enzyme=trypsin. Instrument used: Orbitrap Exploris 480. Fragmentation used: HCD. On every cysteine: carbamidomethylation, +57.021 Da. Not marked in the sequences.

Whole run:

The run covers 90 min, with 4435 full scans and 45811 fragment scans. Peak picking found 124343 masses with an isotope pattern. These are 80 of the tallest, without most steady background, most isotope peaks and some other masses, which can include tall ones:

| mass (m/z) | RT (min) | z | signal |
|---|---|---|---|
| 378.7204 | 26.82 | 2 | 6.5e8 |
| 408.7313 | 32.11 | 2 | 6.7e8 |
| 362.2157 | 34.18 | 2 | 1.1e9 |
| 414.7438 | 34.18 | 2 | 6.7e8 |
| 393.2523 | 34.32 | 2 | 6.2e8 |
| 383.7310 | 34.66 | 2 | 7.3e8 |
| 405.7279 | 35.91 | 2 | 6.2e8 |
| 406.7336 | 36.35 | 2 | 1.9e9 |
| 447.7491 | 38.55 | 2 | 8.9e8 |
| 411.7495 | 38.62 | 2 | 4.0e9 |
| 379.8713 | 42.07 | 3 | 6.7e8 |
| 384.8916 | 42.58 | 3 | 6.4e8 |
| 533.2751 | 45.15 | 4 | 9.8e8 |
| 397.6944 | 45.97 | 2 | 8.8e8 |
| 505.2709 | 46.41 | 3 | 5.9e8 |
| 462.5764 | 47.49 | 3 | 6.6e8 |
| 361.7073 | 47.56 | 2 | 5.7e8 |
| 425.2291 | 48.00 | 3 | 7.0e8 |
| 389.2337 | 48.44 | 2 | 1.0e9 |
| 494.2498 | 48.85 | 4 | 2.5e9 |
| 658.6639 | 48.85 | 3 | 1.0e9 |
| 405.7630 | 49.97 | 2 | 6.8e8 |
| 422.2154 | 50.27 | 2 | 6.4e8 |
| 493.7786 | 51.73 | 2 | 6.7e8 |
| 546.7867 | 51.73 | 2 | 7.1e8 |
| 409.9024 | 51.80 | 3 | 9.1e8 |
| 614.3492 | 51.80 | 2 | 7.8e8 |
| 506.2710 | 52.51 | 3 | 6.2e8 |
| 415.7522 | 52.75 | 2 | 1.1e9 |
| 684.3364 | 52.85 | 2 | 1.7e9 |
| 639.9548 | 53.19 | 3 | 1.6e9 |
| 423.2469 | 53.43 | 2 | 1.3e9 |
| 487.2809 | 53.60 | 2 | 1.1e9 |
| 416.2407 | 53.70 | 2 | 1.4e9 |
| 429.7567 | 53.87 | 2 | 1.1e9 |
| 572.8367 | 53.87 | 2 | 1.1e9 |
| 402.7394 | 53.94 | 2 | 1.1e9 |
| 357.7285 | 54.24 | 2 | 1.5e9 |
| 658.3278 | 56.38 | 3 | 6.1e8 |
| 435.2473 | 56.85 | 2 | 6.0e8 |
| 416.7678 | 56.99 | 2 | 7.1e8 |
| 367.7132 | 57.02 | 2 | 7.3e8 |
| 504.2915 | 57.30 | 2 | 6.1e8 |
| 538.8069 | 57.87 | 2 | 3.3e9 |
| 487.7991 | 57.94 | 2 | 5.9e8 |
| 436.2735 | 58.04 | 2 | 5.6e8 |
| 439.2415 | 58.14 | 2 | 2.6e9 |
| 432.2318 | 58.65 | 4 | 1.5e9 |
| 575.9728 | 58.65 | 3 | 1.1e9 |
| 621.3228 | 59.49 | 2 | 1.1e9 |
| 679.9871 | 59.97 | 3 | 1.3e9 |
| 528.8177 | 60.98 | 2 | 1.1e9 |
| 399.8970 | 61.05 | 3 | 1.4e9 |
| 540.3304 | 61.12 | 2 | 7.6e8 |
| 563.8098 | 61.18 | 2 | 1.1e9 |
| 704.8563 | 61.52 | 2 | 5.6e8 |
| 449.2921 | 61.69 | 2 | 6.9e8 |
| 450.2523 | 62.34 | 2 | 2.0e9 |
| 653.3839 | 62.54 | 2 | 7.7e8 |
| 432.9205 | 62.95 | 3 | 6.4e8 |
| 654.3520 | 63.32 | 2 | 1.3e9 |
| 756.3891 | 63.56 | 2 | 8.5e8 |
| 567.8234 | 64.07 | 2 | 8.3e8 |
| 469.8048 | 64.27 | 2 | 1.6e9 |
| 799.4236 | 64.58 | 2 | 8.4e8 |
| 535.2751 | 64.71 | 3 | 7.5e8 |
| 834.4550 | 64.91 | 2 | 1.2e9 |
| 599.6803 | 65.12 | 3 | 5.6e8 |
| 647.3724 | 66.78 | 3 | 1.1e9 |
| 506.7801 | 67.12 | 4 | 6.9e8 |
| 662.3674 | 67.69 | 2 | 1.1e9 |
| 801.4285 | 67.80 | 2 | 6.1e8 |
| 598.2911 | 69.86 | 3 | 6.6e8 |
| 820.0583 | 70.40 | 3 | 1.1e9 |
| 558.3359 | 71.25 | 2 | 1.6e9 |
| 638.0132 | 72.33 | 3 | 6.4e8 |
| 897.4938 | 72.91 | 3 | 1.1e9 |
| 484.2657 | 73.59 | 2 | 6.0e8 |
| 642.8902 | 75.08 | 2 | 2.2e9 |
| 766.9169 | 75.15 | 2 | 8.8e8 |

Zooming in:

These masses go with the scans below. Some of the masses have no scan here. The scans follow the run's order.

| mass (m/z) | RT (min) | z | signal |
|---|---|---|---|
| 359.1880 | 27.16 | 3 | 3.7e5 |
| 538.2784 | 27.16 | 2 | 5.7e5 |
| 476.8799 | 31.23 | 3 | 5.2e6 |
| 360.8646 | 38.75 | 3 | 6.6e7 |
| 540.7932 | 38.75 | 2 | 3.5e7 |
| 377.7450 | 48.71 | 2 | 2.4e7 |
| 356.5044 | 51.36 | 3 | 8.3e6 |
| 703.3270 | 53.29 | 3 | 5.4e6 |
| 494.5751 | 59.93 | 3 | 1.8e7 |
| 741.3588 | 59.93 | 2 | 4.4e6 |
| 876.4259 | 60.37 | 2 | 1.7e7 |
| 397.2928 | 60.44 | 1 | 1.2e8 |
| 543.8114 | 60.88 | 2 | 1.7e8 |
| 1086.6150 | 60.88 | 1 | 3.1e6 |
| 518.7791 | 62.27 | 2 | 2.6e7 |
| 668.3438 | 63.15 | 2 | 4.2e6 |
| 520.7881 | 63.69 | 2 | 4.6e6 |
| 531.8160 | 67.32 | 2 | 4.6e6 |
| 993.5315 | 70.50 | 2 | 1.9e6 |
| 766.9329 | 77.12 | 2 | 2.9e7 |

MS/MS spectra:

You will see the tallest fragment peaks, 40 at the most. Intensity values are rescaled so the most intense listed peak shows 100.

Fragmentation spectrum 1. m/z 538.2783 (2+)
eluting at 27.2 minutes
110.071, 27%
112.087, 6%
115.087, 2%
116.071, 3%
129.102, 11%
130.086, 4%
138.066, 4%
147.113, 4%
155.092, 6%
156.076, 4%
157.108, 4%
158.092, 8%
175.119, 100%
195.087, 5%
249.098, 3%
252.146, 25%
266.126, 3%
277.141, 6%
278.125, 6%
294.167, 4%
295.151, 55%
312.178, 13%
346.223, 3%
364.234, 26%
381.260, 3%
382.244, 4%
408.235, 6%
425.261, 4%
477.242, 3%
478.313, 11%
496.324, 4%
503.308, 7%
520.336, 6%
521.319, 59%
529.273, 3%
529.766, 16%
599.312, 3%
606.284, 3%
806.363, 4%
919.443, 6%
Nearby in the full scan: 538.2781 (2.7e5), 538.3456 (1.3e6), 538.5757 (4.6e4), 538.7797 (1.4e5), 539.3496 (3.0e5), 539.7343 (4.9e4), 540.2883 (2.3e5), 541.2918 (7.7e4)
Assigned peaks:
175.119	y1
529.766	prec-17^2
158.092	y1-17
112.087	Imm-R-17
919.443	y8
157.108	y1-18
806.363	y7
599.312	b5
529.273	prec-18^2
606.284	y5
477.242	y4
Proposed peptides:
#1 RIAEEQSSR 99%

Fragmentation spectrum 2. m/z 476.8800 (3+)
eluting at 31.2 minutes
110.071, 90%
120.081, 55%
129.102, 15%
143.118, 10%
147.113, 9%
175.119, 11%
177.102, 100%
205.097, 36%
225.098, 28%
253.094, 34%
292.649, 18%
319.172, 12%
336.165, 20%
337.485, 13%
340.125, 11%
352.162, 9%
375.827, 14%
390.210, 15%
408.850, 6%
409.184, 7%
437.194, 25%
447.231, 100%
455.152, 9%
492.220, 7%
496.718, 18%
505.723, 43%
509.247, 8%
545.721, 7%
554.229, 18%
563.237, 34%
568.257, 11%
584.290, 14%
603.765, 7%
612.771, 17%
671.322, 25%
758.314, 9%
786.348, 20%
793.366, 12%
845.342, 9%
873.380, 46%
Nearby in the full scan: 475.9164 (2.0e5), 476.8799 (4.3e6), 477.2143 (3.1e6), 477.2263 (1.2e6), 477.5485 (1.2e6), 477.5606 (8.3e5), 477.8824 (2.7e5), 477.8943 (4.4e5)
Assigned peaks: nothing assigned
Proposed peptides: no confident match

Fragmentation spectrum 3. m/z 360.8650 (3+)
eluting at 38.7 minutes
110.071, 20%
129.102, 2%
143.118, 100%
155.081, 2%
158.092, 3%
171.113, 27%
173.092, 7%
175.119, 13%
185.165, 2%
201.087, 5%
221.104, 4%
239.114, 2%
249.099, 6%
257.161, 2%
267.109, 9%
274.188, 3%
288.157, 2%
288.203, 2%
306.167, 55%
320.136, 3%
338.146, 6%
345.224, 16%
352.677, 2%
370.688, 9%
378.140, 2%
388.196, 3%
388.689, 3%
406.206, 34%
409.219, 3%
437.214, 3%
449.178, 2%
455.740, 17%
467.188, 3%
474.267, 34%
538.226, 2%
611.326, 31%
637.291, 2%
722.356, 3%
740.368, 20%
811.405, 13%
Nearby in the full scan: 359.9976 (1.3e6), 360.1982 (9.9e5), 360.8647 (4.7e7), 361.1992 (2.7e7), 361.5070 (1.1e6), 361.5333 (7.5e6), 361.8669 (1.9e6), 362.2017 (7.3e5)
Assigned peaks:
143.118	a2
306.167	y5^2
474.267	y4
406.206	y7^2
611.326	y5
171.113	b2
110.071	Imm-H
740.368	y6
455.740	y8^2
345.224	y3
175.119	y1
811.405	y7
370.688	y6^2
267.109	int(EH)
173.092	int(AE-28)
249.099	int(EH-18)
338.146	int(AEH)
201.087	int(AE)
467.188	int(AEHE)
722.356	y6-18
158.092	y1-17
437.214	int(VAEH)
320.136	int(AEH-18)
274.188	y2
239.114	int(EH-28)
257.161	y2-17
Proposed peptides:
#1 GLVAEHEAVR 99%

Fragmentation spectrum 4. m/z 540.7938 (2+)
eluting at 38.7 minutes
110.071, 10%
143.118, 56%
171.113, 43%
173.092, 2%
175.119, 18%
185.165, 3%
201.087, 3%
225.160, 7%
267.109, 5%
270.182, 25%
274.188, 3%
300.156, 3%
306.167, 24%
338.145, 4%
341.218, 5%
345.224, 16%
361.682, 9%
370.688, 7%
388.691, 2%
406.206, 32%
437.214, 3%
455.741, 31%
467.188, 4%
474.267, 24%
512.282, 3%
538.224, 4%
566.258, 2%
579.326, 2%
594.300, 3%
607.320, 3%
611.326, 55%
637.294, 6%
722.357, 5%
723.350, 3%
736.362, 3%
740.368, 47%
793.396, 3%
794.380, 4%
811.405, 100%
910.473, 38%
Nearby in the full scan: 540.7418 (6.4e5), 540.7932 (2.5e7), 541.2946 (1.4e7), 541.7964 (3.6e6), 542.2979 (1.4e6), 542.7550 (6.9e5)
The same neutral mass as scan 3, at another charge and at about the same time. Shared peaks include that scan's y4, y5, y5^2, y6, y6^2, y7, y7^2 and y8^2.
Assigned peaks:
811.405	y7
143.118	a2
611.326	y5
740.368	y6
171.113	b2
910.473	y8
406.206	y7^2
455.741	y8^2
270.182	b3
306.167	y5^2
474.267	y4
175.119	y1
345.224	y3
110.071	Imm-H
361.682	y6-18^2
370.688	y6^2
267.109	int(EH)
722.357	y6-18
341.218	b4
467.188	int(AEHE)
794.380	y7-17
338.145	int(AEH)
736.362	b7
437.214	int(VAEH)
512.282	y9^2
793.396	y7-18
300.156	int(VAE)
201.087	int(AE)
274.188	y2
607.320	b6
594.300	y5-17
173.092	int(AE-28)
579.326	a6
Proposed peptides:
#1 GLVAEHEAVR 99%

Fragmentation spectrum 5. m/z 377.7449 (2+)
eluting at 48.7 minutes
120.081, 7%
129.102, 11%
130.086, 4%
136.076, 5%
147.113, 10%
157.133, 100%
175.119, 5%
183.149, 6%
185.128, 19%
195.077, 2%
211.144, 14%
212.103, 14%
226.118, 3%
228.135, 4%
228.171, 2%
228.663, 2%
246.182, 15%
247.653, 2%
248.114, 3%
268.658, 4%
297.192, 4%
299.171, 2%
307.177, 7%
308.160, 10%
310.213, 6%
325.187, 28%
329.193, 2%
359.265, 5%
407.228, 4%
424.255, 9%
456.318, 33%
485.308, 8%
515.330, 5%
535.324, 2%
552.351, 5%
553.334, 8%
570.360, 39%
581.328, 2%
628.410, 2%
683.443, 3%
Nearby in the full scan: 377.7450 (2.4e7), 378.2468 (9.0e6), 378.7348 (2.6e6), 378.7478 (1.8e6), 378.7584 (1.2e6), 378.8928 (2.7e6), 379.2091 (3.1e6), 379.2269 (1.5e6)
Assigned peaks:
157.133	a2
570.360	y5
456.318	y4
325.187	int(INP)
185.128	b2
246.182	y2
211.144	int(PL)
212.103	int(NP)
129.102	y1-18
147.113	y1
424.255	int(NPLV)
553.334	y5-17
183.149	int(PL-28)
310.213	int(PLV)
359.265	y3
130.086	y1-17
228.135	int(IN)
683.443	y6
299.171	b3
228.171	y2-18
228.663	y4^2
Proposed peptides:
#1 AINPLVK 95%

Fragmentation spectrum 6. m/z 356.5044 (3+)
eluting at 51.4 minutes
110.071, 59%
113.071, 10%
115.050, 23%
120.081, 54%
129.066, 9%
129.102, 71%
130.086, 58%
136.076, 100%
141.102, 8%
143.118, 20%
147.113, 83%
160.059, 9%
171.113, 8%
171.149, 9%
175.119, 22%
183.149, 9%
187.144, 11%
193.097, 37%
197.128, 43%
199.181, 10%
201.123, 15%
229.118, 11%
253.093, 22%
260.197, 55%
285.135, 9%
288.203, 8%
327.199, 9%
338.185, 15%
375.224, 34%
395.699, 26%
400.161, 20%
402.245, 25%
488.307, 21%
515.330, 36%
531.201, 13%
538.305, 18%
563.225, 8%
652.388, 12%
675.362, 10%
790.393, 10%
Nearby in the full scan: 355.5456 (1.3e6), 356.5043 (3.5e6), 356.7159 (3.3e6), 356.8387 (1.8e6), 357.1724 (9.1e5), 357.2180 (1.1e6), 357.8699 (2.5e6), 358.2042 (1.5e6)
Assigned peaks:
136.076	Imm-Y
147.113	y1
129.102	y1-18
110.071	Imm-H
130.086	y1-17
260.197	y2
120.081	Imm-F
395.699	y6^2
115.050	b2
253.093	int(DH)
400.161	int(DHF)
538.305	y4
338.185	y5^2
531.201	int(DHFM)
790.393	y6
675.362	y5
285.135	int(HF)
563.225	int(YDHF)
Proposed peptides:
#1 GGYDHFMLK 99%

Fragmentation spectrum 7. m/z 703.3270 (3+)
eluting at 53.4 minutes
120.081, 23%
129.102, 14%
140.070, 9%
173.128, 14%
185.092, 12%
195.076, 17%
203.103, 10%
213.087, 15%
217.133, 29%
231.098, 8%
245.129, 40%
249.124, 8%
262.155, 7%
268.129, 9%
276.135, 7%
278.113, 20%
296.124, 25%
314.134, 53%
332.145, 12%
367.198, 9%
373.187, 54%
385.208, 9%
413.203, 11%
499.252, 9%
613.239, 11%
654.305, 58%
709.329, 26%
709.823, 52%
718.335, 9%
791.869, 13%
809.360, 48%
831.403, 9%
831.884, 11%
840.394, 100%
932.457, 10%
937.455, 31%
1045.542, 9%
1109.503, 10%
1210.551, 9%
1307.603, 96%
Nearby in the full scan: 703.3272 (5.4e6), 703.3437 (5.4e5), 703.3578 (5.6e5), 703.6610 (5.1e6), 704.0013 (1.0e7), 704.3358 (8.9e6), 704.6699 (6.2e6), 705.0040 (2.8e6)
Assigned peaks:
654.305	y17^3
120.081	Imm-F
932.457	y7
1045.542	y8
831.403	y6
249.124	a2
Proposed peptides:
#1 FEGENGDSQVLTYQDLHR 60%

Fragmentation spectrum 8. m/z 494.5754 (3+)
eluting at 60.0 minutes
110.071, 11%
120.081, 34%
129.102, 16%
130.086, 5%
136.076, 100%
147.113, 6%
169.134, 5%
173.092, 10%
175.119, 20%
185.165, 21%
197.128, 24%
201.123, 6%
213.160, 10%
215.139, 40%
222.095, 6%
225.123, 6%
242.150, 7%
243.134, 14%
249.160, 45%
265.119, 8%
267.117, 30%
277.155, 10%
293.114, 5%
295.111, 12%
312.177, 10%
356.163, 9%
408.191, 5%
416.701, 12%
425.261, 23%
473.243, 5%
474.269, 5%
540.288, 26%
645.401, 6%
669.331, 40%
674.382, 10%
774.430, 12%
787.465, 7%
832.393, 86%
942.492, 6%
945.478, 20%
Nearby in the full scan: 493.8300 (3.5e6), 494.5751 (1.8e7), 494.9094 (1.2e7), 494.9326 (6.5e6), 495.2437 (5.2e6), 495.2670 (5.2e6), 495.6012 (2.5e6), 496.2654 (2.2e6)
Assigned peaks:
136.076	Imm-Y
832.393	y6
249.160	int(YI-28)
215.139	a2
669.331	y5
267.117	int(MY-28)
540.288	y4
425.261	y3
175.119	y1
945.478	y7
243.134	b2
416.701	y6^2
295.111	int(MY)
110.071	Imm-H
277.155	int(YI)
312.177	y2
356.163	b3-18
265.119	int(YE-28)
225.123	b2-18
473.243	y7^2
408.191	y6-17^2
293.114	int(YE)
Proposed peptides:
#1 ELMYIYEDLHR 99%

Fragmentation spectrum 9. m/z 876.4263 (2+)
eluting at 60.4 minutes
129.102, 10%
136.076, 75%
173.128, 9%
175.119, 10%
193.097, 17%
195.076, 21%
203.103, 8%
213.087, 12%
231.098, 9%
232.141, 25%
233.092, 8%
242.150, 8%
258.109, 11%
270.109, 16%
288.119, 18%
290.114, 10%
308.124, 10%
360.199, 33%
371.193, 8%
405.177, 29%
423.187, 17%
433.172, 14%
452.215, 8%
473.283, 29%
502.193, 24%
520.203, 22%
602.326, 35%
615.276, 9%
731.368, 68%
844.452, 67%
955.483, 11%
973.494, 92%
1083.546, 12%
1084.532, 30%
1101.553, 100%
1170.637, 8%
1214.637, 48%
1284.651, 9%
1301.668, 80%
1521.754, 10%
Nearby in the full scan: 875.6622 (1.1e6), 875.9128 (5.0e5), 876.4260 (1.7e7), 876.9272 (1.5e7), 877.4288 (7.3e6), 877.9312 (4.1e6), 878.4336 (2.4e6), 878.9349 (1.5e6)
Assigned peaks:
1101.553	y9
973.494	y8
1301.668	y11
136.076	Imm-Y
731.368	y6
844.452	y7
1214.637	y10
602.326	y5
360.199	y3
1084.532	y9-17
473.283	y4
232.141	y2
520.203	b5-18
288.119	b3
270.109	b3-18
433.172	b4-18
213.087	b2-18
1083.546	y9-18
955.483	y8-18
258.109	int(QE)
290.114	int(GYS-18)
308.124	int(GYS)
175.119	y1
1521.754	y13
231.098	b2
1284.651	y11-17
242.150	int(LQ)
371.193	int(LQE)
203.103	a2
Proposed peptides:
#1 ETGYSLQEIEEIQGR 99%

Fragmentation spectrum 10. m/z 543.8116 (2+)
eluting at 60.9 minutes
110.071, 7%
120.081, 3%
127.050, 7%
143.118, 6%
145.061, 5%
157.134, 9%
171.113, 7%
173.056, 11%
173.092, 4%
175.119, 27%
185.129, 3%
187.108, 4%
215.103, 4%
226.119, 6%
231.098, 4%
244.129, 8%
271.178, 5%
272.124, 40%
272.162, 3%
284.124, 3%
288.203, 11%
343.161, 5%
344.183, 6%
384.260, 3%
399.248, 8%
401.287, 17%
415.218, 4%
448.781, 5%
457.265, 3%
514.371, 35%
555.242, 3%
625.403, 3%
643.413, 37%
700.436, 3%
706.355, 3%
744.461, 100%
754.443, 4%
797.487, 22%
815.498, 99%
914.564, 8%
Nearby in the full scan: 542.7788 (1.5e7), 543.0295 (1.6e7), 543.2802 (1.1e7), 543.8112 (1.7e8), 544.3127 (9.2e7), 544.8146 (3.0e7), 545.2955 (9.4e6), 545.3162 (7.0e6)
Assigned peaks:
744.461	y6
815.498	y7
272.124	b3
643.413	y5
514.371	y4
175.119	y1
797.487	y7-18
401.287	y3
173.056	b2
288.203	y2
399.248	y7-18^2
914.564	y8
244.129	a3
171.113	int(VA)
143.118	int(VA-28)
344.183	int(TEL)
145.061	a2
448.781	y8-18^2
271.178	y2-17
343.161	b4
187.108	int(DV-28)
173.092	int(AT)
215.103	int(DV)
231.098	int(TE)
415.218	int(ATEL)
384.260	y3-17
457.265	int(TELL)
625.403	y5-18
272.162	int(VAT)
555.242	b6-18
Proposed peptides:
#1 GDVATELLIR 99%

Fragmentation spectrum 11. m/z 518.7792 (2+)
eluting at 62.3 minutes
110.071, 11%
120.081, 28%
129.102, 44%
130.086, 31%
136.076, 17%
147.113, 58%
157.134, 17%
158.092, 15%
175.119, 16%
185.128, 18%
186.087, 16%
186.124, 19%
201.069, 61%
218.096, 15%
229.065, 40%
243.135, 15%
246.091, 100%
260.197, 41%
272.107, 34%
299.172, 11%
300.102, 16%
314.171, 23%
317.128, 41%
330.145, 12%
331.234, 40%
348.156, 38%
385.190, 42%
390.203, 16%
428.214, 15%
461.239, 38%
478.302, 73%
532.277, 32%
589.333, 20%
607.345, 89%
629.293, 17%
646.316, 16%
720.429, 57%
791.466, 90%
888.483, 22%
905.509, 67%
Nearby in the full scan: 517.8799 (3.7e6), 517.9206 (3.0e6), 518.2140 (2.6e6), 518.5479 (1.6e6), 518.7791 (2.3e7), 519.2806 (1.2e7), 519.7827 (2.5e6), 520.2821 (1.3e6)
Assigned peaks:
246.091	b2
791.466	y7
607.345	y5
478.302	y4
905.509	y8
147.113	y1
720.429	y6
129.102	y1-18
317.128	b3
260.197	y2
331.234	y3
229.065	b2-17
348.156	int(EFA)
461.239	int(ALEF)
130.086	y1-17
120.081	Imm-F
314.171	int(ALE)
888.483	y8-17
589.333	y5-18
185.128	int(AL)
157.134	int(AL-28)
300.102	b3-17
390.203	int(LEF)
186.087	int(NA)
158.092	int(NA-28)
428.214	int(NALE)
243.135	int(LE)
218.096	a2
330.145	int(EFA-18)
299.172	int(NAL)
Proposed peptides:
#1 MNALEFAIK 99%

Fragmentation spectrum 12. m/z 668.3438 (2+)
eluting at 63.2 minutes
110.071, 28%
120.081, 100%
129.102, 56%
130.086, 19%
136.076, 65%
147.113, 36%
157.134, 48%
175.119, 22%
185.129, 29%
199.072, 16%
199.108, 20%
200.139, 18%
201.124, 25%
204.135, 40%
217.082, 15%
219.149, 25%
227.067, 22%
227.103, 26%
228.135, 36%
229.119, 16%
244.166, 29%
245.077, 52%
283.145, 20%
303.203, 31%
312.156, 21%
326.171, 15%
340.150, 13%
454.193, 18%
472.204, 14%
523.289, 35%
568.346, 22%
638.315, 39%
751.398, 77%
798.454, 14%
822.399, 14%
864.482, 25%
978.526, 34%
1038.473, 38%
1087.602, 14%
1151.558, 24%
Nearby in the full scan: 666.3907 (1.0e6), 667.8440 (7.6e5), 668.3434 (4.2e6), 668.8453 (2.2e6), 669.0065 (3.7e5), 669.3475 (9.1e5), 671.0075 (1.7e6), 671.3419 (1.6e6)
Assigned peaks:
751.398	y7
136.076	Imm-Y
129.102	y1-18
245.077	b2
204.135	y2
638.315	y6
147.113	y1
228.135	int(IN)
523.289	y5
978.526	y9
303.203	y3
201.124	int(DI-28)
864.482	y8
227.067	b2-18
130.086	y1-17
200.139	int(IN-28)
454.193	b4-18
229.119	int(DI)
217.082	a2
472.204	b4
340.150	b3-18
Proposed peptides:
#1 EDINILDGYVGK 99%

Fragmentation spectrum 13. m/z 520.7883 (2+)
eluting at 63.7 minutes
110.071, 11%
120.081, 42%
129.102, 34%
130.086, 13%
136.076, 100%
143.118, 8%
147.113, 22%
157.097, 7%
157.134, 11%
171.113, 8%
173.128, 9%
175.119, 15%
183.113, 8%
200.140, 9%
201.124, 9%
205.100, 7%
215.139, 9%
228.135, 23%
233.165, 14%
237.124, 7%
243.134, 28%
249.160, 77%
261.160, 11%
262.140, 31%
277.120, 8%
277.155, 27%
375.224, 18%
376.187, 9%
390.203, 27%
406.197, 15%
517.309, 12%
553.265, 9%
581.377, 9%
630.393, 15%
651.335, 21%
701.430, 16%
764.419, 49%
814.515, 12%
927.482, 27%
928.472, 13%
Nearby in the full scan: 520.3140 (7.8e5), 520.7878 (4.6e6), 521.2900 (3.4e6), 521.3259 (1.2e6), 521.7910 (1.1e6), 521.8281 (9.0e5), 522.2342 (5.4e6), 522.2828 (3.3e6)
Assigned peaks:
136.076	Imm-Y
249.160	a2
764.419	y6
120.081	Imm-F
129.102	y1-18
262.140	y2
243.134	int(LE)
277.155	b2
927.482	y7
390.203	int(LEF)
147.113	y1
651.335	y5
375.224	y3
406.197	int(YLE)
233.165	int(FI-28)
130.086	y1-17
261.160	int(FI)
215.139	int(LE-28)
376.187	int(FID)
553.265	int(YLEF)
277.120	int(EF)
Proposed peptides:
#1 IYLEFIDK 95%
Likely also present: INLALAITGR [z=2] - y1 175.119, b2 228.135, y5 517.309, y6 630.393, y7 701.430, y8 814.515

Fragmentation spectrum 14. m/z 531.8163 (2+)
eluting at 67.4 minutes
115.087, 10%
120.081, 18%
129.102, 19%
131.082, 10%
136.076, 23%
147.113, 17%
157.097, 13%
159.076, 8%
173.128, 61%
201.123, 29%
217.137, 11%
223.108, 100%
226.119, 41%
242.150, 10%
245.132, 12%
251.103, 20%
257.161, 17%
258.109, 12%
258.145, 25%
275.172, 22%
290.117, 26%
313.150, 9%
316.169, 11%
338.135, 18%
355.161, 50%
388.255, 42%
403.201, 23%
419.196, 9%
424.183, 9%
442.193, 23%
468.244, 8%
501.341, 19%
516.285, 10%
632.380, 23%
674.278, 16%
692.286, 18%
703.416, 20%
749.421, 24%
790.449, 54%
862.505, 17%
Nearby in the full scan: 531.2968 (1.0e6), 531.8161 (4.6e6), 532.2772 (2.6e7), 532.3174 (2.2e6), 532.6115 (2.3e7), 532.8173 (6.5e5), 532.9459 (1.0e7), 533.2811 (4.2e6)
Assigned peaks:
173.128	a2
201.123	b2
749.421	y7
129.102	y1-18
862.505	y8
147.113	y1
Proposed peptides:
#1 SLLSSMLIAK 55%
Likely also present: SYSPQEISAMILQK [z=3] - b2 251.103, y2 275.172, b3 338.135, y3 388.255, y4 501.341, y5 632.380, b6 692.286, y6 703.416, y7 790.449

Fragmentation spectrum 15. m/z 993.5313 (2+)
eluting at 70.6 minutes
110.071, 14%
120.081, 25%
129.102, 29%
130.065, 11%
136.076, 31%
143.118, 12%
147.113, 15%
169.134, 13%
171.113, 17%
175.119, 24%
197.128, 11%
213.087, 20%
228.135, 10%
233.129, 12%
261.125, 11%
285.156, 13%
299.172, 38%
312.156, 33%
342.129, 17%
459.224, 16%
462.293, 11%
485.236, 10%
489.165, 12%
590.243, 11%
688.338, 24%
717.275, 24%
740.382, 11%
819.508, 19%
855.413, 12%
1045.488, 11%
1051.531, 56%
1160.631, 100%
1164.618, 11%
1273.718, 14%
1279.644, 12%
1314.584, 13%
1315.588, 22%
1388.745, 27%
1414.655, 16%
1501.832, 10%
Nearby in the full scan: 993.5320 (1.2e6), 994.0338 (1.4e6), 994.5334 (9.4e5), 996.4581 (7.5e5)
Assigned peaks:
1160.631	y10
136.076	Imm-Y
129.102	a2
1388.745	y12
175.119	y1
819.508	y7
342.129	int(PED)
1273.718	y11
285.156	b3
485.236	b5
1501.832	y13
Proposed peptides:
#1 VGQEAIDIPEDGYVLIVR 90%

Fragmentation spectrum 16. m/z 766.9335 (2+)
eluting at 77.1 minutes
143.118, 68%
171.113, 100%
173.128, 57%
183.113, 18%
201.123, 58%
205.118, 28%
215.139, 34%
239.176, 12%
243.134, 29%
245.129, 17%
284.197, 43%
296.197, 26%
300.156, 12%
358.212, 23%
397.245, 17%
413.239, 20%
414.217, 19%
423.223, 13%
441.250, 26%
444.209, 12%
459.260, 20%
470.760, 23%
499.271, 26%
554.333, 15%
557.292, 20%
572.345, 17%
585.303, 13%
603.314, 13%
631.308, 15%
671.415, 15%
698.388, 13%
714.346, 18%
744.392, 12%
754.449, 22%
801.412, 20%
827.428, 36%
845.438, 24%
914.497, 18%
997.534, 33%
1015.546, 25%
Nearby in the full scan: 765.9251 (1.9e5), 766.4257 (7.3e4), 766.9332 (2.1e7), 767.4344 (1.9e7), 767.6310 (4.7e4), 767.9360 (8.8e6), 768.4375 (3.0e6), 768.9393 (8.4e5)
Assigned peaks:
171.113	b2
143.118	a2
284.197	b3
997.534	b10-18
205.118	y2
1015.546	b10
358.212	int(PFI)
801.412	b8
459.260	int(PFIT)
413.239	b4
557.292	b6
914.497	b9
572.345	int(PFITL)
671.415	int(PFITLV)
300.156	int(IEG)
Proposed peptides:
#1 AVIEGSPFITLVTVS 99%

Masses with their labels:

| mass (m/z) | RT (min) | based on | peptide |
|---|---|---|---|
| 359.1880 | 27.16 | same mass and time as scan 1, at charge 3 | RIAEEQSSR |
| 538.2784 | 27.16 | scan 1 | RIAEEQSSR |
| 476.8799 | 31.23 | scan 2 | unknown |
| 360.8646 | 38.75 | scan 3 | GLVAEHEAVR |
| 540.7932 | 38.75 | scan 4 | GLVAEHEAVR |
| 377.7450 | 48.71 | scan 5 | AINPLVK |
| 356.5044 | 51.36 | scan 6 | GGYDHFMLK |
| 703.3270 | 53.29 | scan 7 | FEGENGDSQVLTYQDLHR (uncertain) |
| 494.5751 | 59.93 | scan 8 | ELMYIYEDLHR |
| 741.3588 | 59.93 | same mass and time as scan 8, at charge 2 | ELMYIYEDLHR |
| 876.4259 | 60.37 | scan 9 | ETGYSLQEIEEIQGR |
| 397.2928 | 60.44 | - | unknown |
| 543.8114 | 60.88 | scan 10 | GDVATELLIR |
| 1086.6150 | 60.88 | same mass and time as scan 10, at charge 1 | GDVATELLIR |
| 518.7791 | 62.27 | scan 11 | MNALEFAIK |
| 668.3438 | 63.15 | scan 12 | EDINILDGYVGK |
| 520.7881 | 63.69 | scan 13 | IYLEFIDK |
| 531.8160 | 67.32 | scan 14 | SLLSSMLIAK (uncertain) |
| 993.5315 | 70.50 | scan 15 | VGQEAIDIPEDGYVLIVR |
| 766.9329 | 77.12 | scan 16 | AVIEGSPFITLVTVS |